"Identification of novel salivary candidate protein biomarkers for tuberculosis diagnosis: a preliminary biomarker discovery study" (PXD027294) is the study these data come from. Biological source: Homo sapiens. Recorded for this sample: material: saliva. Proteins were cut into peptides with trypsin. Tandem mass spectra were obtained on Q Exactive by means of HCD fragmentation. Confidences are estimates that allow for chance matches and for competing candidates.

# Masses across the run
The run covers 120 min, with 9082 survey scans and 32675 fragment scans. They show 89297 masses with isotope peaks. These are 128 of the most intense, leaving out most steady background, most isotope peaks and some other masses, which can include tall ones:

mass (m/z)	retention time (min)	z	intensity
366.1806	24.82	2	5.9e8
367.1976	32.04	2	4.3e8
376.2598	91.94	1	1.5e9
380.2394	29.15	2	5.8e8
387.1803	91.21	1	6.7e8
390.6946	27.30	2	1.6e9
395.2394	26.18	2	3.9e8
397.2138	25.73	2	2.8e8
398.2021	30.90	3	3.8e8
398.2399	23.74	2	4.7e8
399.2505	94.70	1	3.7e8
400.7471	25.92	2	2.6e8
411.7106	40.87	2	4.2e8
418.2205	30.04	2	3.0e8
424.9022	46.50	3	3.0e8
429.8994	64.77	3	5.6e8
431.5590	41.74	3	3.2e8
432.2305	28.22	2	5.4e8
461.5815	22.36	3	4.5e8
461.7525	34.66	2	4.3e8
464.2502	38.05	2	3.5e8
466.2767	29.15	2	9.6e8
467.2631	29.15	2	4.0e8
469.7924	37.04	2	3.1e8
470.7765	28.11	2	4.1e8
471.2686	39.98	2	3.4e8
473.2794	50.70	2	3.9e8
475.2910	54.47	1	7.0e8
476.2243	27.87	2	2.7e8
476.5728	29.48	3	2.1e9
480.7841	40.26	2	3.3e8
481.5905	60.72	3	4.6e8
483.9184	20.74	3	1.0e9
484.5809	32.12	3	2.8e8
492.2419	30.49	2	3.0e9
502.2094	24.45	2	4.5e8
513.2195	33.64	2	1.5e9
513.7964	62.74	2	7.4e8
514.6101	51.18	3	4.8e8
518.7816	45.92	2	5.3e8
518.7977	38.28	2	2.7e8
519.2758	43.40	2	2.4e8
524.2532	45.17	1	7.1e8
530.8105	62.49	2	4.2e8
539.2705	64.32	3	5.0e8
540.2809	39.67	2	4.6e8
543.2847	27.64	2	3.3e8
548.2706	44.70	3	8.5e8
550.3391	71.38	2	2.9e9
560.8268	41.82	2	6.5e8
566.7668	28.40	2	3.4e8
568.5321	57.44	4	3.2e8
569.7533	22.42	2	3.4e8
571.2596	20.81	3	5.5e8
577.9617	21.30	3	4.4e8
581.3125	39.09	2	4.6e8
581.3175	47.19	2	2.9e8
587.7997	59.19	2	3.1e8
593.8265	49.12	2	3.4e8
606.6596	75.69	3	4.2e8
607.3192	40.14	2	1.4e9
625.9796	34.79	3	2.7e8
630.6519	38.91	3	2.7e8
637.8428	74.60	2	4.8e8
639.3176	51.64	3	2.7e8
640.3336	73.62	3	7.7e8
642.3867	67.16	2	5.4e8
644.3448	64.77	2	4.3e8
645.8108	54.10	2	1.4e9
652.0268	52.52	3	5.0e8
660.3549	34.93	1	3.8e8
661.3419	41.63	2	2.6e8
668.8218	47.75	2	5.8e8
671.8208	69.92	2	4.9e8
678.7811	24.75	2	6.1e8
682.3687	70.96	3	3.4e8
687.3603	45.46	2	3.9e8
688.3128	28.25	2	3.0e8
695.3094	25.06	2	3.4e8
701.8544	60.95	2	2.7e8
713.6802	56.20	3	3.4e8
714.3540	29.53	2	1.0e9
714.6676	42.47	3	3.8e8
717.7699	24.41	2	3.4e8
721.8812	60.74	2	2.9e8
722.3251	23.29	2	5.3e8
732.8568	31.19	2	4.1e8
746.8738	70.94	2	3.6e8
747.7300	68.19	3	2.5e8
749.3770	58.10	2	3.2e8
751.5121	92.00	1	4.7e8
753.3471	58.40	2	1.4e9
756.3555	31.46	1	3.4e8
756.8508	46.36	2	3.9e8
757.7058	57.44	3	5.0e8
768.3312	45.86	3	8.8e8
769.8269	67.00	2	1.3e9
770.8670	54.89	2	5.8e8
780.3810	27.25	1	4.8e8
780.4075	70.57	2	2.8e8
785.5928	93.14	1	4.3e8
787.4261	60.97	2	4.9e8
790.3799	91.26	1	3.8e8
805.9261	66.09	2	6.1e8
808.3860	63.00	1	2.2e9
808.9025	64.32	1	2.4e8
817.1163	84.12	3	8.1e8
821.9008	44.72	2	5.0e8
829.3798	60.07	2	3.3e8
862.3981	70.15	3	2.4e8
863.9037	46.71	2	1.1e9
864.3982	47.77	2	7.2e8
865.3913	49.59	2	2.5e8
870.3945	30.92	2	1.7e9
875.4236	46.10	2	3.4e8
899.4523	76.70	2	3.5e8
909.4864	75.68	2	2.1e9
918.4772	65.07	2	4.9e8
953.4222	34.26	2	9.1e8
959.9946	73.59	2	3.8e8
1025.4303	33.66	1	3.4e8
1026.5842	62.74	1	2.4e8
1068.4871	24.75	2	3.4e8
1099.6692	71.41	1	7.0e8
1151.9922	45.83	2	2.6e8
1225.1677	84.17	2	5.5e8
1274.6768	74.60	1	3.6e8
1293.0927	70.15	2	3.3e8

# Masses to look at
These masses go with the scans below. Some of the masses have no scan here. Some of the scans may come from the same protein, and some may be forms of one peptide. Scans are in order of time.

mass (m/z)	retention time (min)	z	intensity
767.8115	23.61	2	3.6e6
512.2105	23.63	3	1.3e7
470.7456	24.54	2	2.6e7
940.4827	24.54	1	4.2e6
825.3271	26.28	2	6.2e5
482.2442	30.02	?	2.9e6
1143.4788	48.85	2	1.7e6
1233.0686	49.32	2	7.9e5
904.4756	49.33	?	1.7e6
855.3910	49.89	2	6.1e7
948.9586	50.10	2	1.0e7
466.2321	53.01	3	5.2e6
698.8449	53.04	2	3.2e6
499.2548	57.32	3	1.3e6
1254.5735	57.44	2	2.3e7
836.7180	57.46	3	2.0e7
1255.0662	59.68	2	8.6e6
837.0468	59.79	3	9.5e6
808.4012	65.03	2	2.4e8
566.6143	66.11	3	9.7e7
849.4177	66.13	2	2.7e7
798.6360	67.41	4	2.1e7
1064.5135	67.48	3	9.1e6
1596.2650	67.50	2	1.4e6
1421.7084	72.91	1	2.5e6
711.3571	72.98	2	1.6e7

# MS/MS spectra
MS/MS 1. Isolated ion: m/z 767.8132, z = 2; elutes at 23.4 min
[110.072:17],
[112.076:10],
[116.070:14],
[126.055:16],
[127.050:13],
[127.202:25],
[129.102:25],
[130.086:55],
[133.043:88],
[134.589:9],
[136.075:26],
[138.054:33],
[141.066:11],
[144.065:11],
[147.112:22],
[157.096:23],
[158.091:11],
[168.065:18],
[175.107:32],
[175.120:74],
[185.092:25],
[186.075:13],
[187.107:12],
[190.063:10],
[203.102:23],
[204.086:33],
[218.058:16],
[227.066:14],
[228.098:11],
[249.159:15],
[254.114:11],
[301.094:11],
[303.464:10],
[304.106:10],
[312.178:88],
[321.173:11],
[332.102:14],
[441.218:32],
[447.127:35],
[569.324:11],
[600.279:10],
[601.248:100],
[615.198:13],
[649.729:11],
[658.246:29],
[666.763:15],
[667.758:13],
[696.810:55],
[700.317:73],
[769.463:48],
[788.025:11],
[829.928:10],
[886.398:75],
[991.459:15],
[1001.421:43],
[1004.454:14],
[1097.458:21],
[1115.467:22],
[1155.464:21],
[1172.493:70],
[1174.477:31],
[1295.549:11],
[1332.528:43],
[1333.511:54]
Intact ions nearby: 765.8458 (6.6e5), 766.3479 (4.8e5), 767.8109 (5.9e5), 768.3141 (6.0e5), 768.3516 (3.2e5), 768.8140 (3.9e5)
Putative peptide: TTC[Carbamidomethyl]GNDWVC[Carbamidomethyl]EHR (confidence 0.99)
What each peak is: y1 (175.120), y2 (312.178), y3 (441.218), y4 (601.248), y5 (700.317), y6 (886.398), y7 (1001.421), y8 (1115.467), y9 (1172.493), y10 (1332.528), y10 2+ (666.763), b2 (203.102), y1-NH3 (158.091), y8-H2O (1097.458), y9-NH3 (1155.464), y10-NH3 2+ (658.246), b2-H2O (185.092), a2 (175.107), internal-C[Carbamidomethyl]G-CO (190.063), internal-C[Carbamidomethyl]G (218.058), internal-C[Carbamidomethyl]GN (332.102), internal-C[Carbamidomethyl]GND (447.127), immonium H (110.072), immonium C(cam) (133.043)

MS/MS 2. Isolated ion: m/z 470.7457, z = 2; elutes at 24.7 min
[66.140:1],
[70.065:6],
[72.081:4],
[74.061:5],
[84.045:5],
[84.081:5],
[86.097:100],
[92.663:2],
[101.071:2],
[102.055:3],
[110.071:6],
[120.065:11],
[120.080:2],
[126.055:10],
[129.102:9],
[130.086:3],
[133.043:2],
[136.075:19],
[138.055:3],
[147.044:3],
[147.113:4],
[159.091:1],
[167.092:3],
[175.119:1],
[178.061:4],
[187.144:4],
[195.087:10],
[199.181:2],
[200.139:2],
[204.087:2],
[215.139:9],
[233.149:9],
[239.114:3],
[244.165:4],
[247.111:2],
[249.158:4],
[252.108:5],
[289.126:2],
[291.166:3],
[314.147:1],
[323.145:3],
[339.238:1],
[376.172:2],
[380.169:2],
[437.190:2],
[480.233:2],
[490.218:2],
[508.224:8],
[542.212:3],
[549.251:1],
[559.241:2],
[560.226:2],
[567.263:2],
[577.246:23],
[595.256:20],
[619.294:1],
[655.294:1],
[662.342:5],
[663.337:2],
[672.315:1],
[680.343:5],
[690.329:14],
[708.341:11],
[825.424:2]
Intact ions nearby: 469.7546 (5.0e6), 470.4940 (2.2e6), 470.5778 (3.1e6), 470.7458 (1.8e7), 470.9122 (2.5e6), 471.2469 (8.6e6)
Putative peptide: GHGAGGASILT (confidence 0.99)
What each peak is: y1 (120.065), y2 (233.149), b2 (195.087), b3 (252.108), b4 (323.145), b5 (380.169), b6 (437.190), b7 (508.224), b8 (595.256), b9 (708.341), y1-H2O (102.055), y2-H2O (215.139), b7-H2O (490.218), b8-H2O (577.246), b8-H2O 2+ (289.126), b9-H2O (690.329), a2 (167.092), a7 (480.233), a8 (567.263), a9 (680.343), immonium T (74.061), immonium L/I (86.097), immonium H (110.071)

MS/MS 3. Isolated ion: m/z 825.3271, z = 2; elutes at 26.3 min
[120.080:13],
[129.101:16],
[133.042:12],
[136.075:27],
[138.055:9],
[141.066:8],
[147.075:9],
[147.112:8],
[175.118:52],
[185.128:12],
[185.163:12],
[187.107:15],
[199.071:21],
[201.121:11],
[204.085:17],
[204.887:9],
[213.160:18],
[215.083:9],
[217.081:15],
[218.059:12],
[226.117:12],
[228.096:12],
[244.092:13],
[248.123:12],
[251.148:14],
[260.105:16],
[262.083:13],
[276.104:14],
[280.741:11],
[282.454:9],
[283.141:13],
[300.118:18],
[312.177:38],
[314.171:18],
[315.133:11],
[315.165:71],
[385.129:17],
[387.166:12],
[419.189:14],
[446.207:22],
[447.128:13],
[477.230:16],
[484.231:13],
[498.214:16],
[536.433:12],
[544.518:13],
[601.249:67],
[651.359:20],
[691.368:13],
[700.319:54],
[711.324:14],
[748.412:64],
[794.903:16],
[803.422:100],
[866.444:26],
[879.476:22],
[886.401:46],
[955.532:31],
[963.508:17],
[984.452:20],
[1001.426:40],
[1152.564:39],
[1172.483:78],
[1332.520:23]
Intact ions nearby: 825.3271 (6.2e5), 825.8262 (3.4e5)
Relative to scan 1, this peptide measures about 115.03 Da heavier. Shared peaks include that scan's y1, y2, y4, y5, y6, y7, y9 and y10.
Putative peptide: DTTC[Carbamidomethyl]GNDWVC[Carbamidomethyl]EHR (confidence 0.99)
What each peak is: y1 (175.118), y2 (312.177), y4 (601.249), y5 (700.319), y6 (886.401), y7 (1001.426), y9 (1172.483), y10 (1332.520), b2 (217.081), b2-H2O (199.071), b3-H2O (300.118), internal-C[Carbamidomethyl]GND (447.128), immonium C(cam) (133.042)

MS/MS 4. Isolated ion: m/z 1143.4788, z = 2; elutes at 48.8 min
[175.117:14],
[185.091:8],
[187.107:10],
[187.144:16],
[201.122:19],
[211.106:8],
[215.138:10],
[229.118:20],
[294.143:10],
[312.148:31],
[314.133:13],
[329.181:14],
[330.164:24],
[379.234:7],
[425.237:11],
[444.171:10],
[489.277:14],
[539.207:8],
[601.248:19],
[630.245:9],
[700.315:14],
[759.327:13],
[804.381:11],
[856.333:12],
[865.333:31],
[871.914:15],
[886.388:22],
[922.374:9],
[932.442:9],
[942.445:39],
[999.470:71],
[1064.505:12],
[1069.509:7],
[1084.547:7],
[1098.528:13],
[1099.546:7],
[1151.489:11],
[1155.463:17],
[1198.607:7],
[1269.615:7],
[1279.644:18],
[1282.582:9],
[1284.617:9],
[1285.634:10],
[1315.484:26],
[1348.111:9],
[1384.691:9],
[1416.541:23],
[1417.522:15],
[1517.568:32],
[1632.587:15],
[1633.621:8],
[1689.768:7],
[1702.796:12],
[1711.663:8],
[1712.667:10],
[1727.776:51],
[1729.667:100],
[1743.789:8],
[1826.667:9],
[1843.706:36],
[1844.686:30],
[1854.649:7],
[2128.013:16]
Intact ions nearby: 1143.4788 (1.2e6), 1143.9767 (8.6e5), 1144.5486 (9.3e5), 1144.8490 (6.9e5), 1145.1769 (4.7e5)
Against scan 3, this peptide measures about 636.30 Da heavier. The peaks in common include that scan's y1, y4, y5 and y6.
Putative peptide: EVTINPDTTC[Carbamidomethyl]GN[Ammonia-loss]DWVC[Carbamidomethyl]EHR (confidence 0.70)
What each peak is: y1 (175.117), y4 (601.248), y5 (700.315), y6 (886.388), y9 (1155.463), y10 (1315.484), y11 (1416.541), y12 (1517.568), y13 (1632.587), y14 (1729.667), y14 2+ (865.333), y15 (1843.706), b2 (229.118), b3 (330.164), y14-H2O (1711.663), y14-NH3 (1712.667), y14-H2O 2+ (856.333), y15-NH3 (1826.667), b2-H2O (211.106), b3-H2O (312.148), b4-H2O (425.237), a2 (201.122), internal-TI-CO (187.144), internal-TI (215.138), internal-PDT (314.133), internal-TIN (329.181)

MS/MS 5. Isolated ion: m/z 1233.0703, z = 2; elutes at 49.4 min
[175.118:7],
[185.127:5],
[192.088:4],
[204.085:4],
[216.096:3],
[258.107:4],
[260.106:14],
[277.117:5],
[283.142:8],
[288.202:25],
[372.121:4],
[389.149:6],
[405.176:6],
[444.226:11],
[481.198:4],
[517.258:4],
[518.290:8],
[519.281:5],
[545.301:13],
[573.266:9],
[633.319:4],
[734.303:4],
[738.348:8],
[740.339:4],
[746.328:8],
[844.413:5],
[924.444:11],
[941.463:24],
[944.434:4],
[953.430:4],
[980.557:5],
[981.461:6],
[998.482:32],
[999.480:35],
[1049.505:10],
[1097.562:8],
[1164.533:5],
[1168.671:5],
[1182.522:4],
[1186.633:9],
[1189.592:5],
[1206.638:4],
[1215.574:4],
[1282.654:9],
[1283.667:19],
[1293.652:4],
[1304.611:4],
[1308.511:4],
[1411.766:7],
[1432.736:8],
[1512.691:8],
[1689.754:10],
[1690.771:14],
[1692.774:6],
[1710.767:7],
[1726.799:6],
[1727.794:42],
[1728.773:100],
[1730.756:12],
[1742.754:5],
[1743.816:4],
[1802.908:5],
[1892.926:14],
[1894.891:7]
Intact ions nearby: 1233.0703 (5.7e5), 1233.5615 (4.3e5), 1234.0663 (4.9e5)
Putative peptide: YFENGKDVNDWVGPPNDNGVTK (confidence 0.90)
What each peak is: y5 (518.290), y6 (633.319), y8 (844.413), y9 (941.463), y10 (998.482), y11 (1097.562), y14 (1512.691), y16 (1726.799), b8 (953.430), y9-NH3 (924.444), y10-NH3 (981.461), y18-NH3 (1894.891), a2 (283.142), y10 isotope (999.480)

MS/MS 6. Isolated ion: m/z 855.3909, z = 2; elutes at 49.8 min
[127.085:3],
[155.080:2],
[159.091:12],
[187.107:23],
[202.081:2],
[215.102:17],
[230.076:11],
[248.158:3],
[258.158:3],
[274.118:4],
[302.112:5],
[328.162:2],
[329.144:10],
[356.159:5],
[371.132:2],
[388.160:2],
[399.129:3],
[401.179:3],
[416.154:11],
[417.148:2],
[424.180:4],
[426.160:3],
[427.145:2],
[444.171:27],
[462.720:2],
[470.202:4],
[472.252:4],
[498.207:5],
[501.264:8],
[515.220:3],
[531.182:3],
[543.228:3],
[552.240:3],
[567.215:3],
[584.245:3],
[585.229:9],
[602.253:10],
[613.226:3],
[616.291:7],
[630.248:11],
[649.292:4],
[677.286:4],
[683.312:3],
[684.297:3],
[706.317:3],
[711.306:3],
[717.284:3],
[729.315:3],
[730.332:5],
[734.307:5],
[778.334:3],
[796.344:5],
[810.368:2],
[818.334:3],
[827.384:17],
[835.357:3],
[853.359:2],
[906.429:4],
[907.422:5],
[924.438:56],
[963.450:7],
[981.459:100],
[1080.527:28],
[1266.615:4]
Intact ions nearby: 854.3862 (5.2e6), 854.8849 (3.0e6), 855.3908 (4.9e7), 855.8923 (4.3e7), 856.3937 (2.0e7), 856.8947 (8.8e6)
Putative peptide: DVNDWVGPPNDN[Ammonia-loss]GVTK (confidence 0.70)
What each peak is: y2 (248.158), y5 (501.264), y6 (616.291), y7 (730.332), y8 (827.384), y9 (924.438), y9 2+ (462.720), y10 (981.459), y11 (1080.527), y12 (1266.615), b2 (215.102), b3 (329.144), b4 (444.171), b5 (630.248), b6 (729.315), y9-H2O (906.429), y10-H2O (963.450), b4-H2O (426.160), b4-NH3 (427.145), b5-NH3 (613.226), b6-H2O (711.306), a2 (187.107), a5 (602.253), internal-GP-CO (127.085), internal-GP (155.080), internal-ND-CO (202.081), internal-ND (230.076), internal-DW-CO (274.118), internal-DW (302.112), internal-DWV (401.179), internal-NDW (416.154), internal-PPND (424.180), internal-VNDW (515.220), immonium W (159.091)

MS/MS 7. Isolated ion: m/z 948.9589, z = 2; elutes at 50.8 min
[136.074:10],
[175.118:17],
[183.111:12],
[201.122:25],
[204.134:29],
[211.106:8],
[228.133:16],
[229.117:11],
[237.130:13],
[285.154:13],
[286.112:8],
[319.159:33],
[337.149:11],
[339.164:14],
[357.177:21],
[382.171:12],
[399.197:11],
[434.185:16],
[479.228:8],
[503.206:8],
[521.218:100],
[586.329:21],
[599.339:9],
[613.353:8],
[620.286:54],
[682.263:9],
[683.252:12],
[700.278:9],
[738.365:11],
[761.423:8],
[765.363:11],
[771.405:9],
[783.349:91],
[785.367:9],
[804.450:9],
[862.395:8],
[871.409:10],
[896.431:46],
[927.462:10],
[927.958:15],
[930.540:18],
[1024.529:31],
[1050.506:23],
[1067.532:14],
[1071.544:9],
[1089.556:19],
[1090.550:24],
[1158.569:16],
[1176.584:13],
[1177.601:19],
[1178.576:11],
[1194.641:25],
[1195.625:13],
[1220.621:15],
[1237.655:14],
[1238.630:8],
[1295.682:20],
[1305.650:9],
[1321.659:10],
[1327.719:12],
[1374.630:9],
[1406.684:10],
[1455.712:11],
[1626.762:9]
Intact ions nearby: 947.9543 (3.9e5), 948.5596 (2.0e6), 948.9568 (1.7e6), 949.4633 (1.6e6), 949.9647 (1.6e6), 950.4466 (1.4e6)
Putative peptide: unknown

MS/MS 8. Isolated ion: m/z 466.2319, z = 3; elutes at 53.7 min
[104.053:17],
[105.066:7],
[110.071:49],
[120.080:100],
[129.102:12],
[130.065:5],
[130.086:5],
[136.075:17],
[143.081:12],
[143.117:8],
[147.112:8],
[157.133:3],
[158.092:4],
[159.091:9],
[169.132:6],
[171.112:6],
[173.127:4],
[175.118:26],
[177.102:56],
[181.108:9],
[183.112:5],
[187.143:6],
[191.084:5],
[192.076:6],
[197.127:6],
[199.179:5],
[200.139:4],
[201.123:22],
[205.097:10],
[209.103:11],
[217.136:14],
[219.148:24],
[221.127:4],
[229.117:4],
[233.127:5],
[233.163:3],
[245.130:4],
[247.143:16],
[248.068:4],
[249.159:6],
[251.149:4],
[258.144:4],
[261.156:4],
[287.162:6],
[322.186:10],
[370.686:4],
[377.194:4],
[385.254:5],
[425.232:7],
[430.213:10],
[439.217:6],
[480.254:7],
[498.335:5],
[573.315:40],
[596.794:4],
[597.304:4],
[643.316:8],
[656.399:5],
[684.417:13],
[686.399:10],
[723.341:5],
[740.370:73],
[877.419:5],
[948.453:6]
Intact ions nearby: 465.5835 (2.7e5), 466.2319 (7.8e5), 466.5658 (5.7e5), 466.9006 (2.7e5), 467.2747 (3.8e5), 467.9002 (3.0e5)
Putative peptide: GFMLAHPYGFTR (confidence 0.99)
What each peak is: y1 (175.118), y4 (480.254), y5 (643.316), y6 (740.370), y6 2+ (370.686), y7 (877.419), y7 2+ (439.217), y8 (948.453), y10 2+ (596.794), b2 (205.097), y1-NH3 (158.092), y6-NH3 (723.341), y7-H2O 2+ (430.213), a2 (177.102), internal-AH-CO (181.108), internal-AH (209.103), internal-ML-CO (217.136), internal-ML (245.130), internal-LAH (322.186), immonium M (104.053), immonium H (110.071), immonium F (120.080), immonium Y (136.075)

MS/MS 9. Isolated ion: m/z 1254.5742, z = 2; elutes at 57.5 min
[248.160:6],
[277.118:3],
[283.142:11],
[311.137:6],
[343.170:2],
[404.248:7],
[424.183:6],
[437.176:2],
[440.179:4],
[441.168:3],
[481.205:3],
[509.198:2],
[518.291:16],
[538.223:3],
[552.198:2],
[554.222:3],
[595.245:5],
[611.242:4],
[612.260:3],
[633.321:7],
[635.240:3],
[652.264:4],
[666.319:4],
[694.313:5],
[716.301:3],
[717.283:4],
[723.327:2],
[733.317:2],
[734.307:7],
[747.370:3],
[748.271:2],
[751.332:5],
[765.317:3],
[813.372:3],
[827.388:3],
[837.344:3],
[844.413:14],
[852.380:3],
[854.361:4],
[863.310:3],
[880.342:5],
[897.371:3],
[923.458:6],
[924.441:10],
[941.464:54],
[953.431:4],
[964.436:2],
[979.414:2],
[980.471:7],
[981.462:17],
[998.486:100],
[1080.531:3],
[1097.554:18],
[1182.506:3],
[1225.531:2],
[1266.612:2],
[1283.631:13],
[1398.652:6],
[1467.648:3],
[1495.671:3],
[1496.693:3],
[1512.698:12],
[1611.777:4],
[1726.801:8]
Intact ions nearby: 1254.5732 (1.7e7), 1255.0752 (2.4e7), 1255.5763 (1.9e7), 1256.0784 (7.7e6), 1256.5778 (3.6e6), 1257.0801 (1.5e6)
Against scan 5, this peptide measures about 43.01 Da heavier. Recurring here: that scan's y5, y6, y8, y9, y10, y11, y14 and y16.
Putative peptide: YFENGK[Carbamyl]DVNDWVGPPNDNGVTK (confidence 0.90)
What each peak is: y2 (248.160), y4 (404.248), y5 (518.291), y6 (633.321), y8 (844.413), y9 (941.464), y10 (998.486), y11 (1097.554), y12 (1283.631), y13 (1398.652), y14 (1512.698), y15 (1611.777), y16 (1726.801), b2 (311.137), b3 (440.179), b4 (554.222), b5 (611.242), b7 (897.371), y8-NH3 (827.388), y9-H2O (923.458), y9-NH3 (924.441), y10-H2O (980.471), y10-NH3 (981.462), y11-NH3 (1080.531), y12-NH3 (1266.612), y14-NH3 (1495.671), b6-NH3 (765.317), b7-NH3 (880.342), b8-NH3 (979.414), a2 (283.142), internal-FE (277.118), internal-NGK[Carbamyl] (343.170), internal-PPND (424.183), internal-PNDN (441.168), internal-PPNDN (538.223), internal-PPNDNG (595.245)

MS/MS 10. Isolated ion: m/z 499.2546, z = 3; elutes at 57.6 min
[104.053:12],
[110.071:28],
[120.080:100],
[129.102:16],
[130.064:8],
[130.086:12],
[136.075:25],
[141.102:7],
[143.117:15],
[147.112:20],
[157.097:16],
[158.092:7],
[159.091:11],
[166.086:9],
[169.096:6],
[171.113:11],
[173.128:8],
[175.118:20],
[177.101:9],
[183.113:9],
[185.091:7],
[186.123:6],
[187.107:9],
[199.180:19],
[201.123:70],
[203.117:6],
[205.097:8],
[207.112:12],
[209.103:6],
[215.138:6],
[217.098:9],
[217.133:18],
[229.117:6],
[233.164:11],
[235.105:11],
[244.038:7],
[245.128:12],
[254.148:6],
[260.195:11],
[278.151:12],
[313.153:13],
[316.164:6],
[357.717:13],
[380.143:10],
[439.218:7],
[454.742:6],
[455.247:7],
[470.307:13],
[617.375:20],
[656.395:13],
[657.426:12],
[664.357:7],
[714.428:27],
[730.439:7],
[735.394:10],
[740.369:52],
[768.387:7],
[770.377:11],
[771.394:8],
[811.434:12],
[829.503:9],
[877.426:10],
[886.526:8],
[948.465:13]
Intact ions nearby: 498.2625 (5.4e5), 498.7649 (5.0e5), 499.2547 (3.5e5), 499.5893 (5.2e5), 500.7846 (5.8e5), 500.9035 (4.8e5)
Compared with scan 8, the neutral mass is about 99.07 Da heavier. Recurring here: that scan's y1, y6, y7, y7 2+ and y8.
Putative peptide: VGFMLAHPYGFTR (confidence 0.85)
What each peak is: y1 (175.118), y6 (740.369), y7 (877.426), y7 2+ (439.218), y8 (948.465), b2 (157.097), y1-NH3 (158.092), y3-H2O 2+ (203.117), a2 (129.102), immonium M (104.053), immonium H (110.071), immonium F (120.080), immonium Y (136.075)

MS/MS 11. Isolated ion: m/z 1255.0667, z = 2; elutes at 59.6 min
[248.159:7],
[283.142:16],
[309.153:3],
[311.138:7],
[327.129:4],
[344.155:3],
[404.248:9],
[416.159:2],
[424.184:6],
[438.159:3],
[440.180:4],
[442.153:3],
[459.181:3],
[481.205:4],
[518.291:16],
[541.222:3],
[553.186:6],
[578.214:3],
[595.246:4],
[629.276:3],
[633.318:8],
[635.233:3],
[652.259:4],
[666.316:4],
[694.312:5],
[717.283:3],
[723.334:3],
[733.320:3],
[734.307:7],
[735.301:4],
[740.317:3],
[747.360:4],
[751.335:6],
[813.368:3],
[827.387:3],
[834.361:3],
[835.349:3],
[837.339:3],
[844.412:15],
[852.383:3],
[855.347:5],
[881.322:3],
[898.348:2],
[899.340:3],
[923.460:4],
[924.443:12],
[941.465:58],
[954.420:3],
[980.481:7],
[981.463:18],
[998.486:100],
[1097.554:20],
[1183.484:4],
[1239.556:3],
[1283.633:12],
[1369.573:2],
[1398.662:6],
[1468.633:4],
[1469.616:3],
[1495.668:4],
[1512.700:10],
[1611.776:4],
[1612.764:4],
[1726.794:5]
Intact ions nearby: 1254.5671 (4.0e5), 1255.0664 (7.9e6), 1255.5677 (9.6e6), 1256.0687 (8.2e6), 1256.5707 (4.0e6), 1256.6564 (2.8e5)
Putative peptide: unidentified

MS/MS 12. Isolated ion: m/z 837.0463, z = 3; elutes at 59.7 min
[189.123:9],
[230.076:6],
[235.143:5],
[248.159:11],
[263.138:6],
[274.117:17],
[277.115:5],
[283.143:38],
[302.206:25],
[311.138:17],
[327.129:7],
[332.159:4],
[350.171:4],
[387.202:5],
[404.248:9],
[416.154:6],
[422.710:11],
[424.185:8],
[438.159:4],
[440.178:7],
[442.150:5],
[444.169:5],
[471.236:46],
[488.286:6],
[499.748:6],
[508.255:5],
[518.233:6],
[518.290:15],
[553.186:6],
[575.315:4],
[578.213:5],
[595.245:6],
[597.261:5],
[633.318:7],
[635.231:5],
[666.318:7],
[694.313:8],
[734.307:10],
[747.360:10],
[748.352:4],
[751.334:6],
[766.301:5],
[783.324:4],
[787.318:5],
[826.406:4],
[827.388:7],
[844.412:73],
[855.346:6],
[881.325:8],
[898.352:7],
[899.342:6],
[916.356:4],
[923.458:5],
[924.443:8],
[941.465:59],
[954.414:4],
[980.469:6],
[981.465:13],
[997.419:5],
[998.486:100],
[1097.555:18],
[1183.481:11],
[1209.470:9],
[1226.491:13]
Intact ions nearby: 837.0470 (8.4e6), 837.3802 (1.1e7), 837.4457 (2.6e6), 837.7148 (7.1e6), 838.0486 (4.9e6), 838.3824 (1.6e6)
Putative peptide: YFE[Carboxy]NGKDVNDWVGPPNDNGVTK (confidence 0.45)
What each peak is: y2 (248.159), y4 (404.248), y5 (518.290), y6 (633.318), y7 (747.360), y8 (844.412), y8 2+ (422.710), y9 (941.465), y9 2+ (471.236), y10 (998.486), y10 2+ (499.748), y11 (1097.555), b2 (311.138), b6 (783.324), b7 (898.352), b8 (997.419), b10 (1226.491), y8-H2O (826.406), y8-NH3 (827.388), y9-H2O (923.458), y9-NH3 (924.443), y10-H2O (980.469), y10-NH3 (981.465), b6-NH3 (766.301), b7-NH3 (881.325), b10-NH3 (1209.470), a2 (283.143), internal-ND (230.076), internal-PND (327.129), internal-NDW (416.154), internal-DVND (444.169), internal-PPNDNG (595.245), internal-PNDNGV (597.261)

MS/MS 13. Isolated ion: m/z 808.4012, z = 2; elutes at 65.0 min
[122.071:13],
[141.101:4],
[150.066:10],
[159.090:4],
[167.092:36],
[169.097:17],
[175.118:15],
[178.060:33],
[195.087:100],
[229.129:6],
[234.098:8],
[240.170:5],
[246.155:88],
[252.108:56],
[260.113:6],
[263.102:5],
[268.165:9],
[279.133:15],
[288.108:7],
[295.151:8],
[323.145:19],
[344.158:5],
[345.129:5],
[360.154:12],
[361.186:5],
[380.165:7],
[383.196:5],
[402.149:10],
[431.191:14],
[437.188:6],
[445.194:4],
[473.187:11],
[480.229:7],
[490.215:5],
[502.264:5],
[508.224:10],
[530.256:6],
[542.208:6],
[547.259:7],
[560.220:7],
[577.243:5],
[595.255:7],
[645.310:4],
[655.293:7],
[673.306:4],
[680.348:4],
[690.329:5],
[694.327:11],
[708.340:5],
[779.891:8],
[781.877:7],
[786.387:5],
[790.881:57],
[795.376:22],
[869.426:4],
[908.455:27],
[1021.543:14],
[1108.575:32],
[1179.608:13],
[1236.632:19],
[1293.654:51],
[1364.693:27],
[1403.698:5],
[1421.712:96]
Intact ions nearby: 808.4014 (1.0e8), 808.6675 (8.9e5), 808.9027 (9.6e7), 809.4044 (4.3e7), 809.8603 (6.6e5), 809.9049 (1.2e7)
Compared with scan 2, the neutral mass is about 675.31 Da heavier. The peaks in common include that scan's b2, b3, b4, b5, b6, b7, b8 and b9. Moved by the same mass: that scan's y1 to 795.376 (y6 here), y2 to 908.455 (y7 here).
Putative peptide: GHGAGGASILTFWDAR (confidence 0.99)
What each peak is: y1 (175.118), y2 (246.155), y3 (361.186), y4 (547.259), y5 (694.327), y6 (795.376), y7 (908.455), y8 (1021.543), y9 (1108.575), y10 (1179.608), y11 (1236.632), y12 (1293.654), y13 (1364.693), y14 (1421.712), y15 2+ (779.891), b2 (195.087), b3 (252.108), b4 (323.145), b5 (380.165), b6 (437.188), b7 (508.224), b8 (595.255), b9 (708.340), y2-NH3 (229.129), y3-NH3 (344.158), y14-H2O (1403.698), b3-H2O (234.098), b7-H2O (490.215), b8-H2O (577.243), b9-H2O (690.329), a2 (167.092), a4 (295.151), a7 (480.229), a9 (680.348), immonium W (159.090)

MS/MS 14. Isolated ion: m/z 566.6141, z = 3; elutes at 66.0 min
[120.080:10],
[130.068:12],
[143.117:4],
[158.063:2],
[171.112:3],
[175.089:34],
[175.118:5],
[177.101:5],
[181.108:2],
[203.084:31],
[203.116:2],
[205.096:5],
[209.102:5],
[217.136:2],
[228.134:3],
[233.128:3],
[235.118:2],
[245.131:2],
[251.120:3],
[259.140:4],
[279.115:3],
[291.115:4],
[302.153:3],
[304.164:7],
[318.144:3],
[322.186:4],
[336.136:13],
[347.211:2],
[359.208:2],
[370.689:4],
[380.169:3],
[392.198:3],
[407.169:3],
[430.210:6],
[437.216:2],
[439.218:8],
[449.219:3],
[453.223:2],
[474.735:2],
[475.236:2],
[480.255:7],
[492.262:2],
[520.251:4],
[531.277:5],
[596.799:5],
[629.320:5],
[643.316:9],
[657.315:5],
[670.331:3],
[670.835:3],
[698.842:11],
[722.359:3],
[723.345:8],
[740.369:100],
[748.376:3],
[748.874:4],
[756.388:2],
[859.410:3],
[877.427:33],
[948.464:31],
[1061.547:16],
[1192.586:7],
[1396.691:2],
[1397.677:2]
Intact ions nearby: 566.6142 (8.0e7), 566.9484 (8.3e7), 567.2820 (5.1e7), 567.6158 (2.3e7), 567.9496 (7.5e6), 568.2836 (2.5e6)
Relative to scan 10, the neutral mass is about 202.08 Da heavier. The peaks in common include scan 10's y1, y6, y7, y7 2+ and y8.
Putative peptide: MAVGFMLAHPYGFTR (confidence 0.99)
What each peak is: y1 (175.118), y4 (480.255), y5 (643.316), y6 (740.369), y6 2+ (370.689), y7 (877.427), y7 2+ (439.218), y8 (948.464), y8 2+ (474.735), y9 (1061.547), y9 2+ (531.277), y10 (1192.586), y10 2+ (596.799), y11 2+ (670.331), y12 2+ (698.842), y13 2+ (748.376), b2 (203.084), b3 (302.153), y2-NH3 (259.140), y3-H2O 2+ (203.116), y6-H2O (722.359), y6-NH3 (723.345), y7-H2O (859.410), y7-H2O 2+ (430.210), a2 (175.089), internal-AV-CO (143.117), internal-AV (171.112), internal-GF-CO (177.101), internal-AH-CO (181.108), internal-GF (205.096), internal-AH (209.102), internal-ML-CO (217.136), internal-AVG (228.134), internal-HP (235.118), internal-ML (245.131), internal-FM-CO (251.120), internal-FM (279.115), internal-VGF (304.164), internal-PYG (318.144), internal-LAH (322.186), internal-GFM (336.136), internal-FML (392.198), internal-GFML (449.219), internal-MLAH (453.223), immonium F (120.080), y8 2+ isotope (475.236), y11 2+ isotope (670.835), y13 2+ isotope (748.874)

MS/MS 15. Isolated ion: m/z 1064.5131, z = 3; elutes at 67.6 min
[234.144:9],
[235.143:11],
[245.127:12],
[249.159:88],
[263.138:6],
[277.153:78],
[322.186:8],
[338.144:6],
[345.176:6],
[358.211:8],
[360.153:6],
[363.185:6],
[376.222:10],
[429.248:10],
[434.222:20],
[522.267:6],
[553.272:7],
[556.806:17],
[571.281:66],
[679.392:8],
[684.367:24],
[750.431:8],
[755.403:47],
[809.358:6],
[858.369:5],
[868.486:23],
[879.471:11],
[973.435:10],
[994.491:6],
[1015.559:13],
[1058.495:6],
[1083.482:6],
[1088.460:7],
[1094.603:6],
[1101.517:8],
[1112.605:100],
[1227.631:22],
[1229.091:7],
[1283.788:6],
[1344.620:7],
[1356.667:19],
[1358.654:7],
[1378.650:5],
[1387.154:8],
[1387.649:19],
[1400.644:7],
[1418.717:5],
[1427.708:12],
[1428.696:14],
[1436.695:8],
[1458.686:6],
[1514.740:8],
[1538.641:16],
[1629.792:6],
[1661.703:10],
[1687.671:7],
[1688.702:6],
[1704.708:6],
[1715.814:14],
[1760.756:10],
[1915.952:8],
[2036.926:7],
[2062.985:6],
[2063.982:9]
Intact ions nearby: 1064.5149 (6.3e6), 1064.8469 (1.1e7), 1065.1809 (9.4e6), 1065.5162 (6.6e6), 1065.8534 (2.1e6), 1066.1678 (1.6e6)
Putative peptide: IYVSDDGK[Carbamyl]AHFSISNSAEDPFIAIHAESK (confidence 0.90)
What each peak is: y2 (234.144), y3 (363.185), y4 (434.222), y5 (571.281), y6 (684.367), y7 (755.403), y8 (868.486), y9 (1015.559), y10 (1112.605), y10 2+ (556.806), y11 (1227.631), y12 (1356.667), y13 (1427.708), y14 (1514.740), y16 (1715.814), y19 (2062.985), b2 (277.153), b3 (376.222), y3-H2O (345.176), y5-H2O (553.272), y10-H2O (1094.603), b3-H2O (358.211), b13-H2O (1458.686), a2 (249.159), internal-YV-CO (235.143), internal-PF (245.127), internal-YV (263.138), internal-AIH (322.186), internal-HAE (338.144), internal-DPF (360.153), internal-PFIA (429.248), internal-PFIAIH (679.392), y19 isotope (2063.982)

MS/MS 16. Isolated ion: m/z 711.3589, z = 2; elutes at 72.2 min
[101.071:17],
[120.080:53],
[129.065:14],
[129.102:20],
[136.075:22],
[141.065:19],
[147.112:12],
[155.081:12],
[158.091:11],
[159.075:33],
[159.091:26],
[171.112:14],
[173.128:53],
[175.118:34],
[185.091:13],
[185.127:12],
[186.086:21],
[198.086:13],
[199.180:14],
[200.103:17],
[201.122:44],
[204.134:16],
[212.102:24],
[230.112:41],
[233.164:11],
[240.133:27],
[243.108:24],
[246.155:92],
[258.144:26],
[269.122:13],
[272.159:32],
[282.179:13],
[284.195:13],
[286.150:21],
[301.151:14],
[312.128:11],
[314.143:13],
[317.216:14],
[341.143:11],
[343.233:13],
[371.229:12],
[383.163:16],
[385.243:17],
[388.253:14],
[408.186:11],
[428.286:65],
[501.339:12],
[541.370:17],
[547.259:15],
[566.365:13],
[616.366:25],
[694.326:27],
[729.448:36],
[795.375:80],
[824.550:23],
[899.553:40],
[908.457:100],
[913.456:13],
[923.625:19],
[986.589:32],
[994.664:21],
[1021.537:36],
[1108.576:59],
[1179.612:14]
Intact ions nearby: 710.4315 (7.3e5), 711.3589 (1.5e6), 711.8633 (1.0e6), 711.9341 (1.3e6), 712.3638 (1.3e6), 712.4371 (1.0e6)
Relative to scan 13, this peptide measures about 194.08 Da lighter. Recurring here: that scan's y2, y4, y5, y6, y7, y8, y9 and y10. Shifted by that mass: scan 13's b4 to 129.065 (b2 here), b5 to 186.086 (b3 here), b6 to 243.108 (b4 here), b7 to 314.143 (b5 here).
Putative peptide: GAGGASILTFWDAR (confidence 0.99)
What each peak is: y1 (175.118), y2 (246.155), y4 (547.259), y5 (694.326), y6 (795.375), y7 (908.457), y8 (1021.537), y9 (1108.576), y10 (1179.612), b2 (129.065), b3 (186.086), b4 (243.108), b5 (314.143), b6-H2O (383.163), a2 (101.071), a3 (158.091), a5 (286.150), internal-AS-H2O (141.065), internal-AS (159.075), internal-SI-CO (173.128), internal-SI (201.122), internal-ASI (272.159), internal-ASIL (385.243), immonium F (120.080), immonium W (159.091)

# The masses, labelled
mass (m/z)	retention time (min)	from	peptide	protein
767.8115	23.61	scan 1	TTC[Carbamidomethyl]GNDWVC[Carbamidomethyl]EHR	AMY1A (or a close relative)
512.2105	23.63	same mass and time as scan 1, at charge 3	TTC[Carbamidomethyl]GNDWVC[Carbamidomethyl]EHR	AMY1A (or a close relative)
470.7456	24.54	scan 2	GHGAGGASILT	AMY1A (or a close relative)
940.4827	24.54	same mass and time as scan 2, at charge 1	GHGAGGASILT	AMY1A (or a close relative)
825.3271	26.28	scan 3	DTTC[Carbamidomethyl]GNDWVC[Carbamidomethyl]EHR	AMY1A (or a close relative)
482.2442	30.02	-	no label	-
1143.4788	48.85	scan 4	EVTINPDTTC[Carbamidomethyl]GN[Ammonia-loss]DWVC[Carbamidomethyl]EHR (uncertain)	AMY1A (or a close relative), if the peptide is right
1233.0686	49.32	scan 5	YFENGKDVNDWVGPPNDNGVTK	AMY1A
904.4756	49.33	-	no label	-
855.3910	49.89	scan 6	DVNDWVGPPNDN[Ammonia-loss]GVTK (uncertain)	AMY1A, if the peptide is right
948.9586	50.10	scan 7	no label	-
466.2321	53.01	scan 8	GFMLAHPYGFTR	AMY1A (or a close relative)
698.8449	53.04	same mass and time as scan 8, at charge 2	GFMLAHPYGFTR	AMY1A (or a close relative)
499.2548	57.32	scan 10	VGFMLAHPYGFTR	AMY1A (or a close relative)
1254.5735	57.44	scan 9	YFENGK[Carbamyl]DVNDWVGPPNDNGVTK	AMY1A
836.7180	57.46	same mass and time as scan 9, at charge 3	YFENGK[Carbamyl]DVNDWVGPPNDNGVTK	AMY1A
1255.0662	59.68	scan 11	no label	-
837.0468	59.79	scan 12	YFE[Carboxy]NGKDVNDWVGPPNDNGVTK (only a guess)	AMY1A, if the peptide is right
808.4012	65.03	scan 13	GHGAGGASILTFWDAR	AMY1A (or a close relative)
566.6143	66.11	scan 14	MAVGFMLAHPYGFTR	AMY1A (or a close relative)
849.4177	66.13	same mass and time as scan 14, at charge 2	MAVGFMLAHPYGFTR	AMY1A (or a close relative)
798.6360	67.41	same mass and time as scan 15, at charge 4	IYVSDDGK[Carbamyl]AHFSISNSAEDPFIAIHAESK	AMY1A (or a close relative)
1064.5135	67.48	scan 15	IYVSDDGK[Carbamyl]AHFSISNSAEDPFIAIHAESK	AMY1A (or a close relative)
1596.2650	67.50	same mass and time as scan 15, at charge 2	IYVSDDGK[Carbamyl]AHFSISNSAEDPFIAIHAESK	AMY1A (or a close relative)
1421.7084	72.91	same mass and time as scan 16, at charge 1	GAGGASILTFWDAR	AMY1A (or a close relative)
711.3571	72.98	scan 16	GAGGASILTFWDAR	AMY1A (or a close relative)

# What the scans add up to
- Scans 1, 2, 3, 5, 8, 9, 10, 13, 14, 15 and 16: 10 peptides of Alpha-amylase 1A (AMY1A, P0DUB6). These scans cover residues 319-334, 338-352, 362-383, 390-402 and 482-510 of its 511 residues. 9 of the peptides could also come from a close relative. Scans 4, 6 and 12 may belong here too.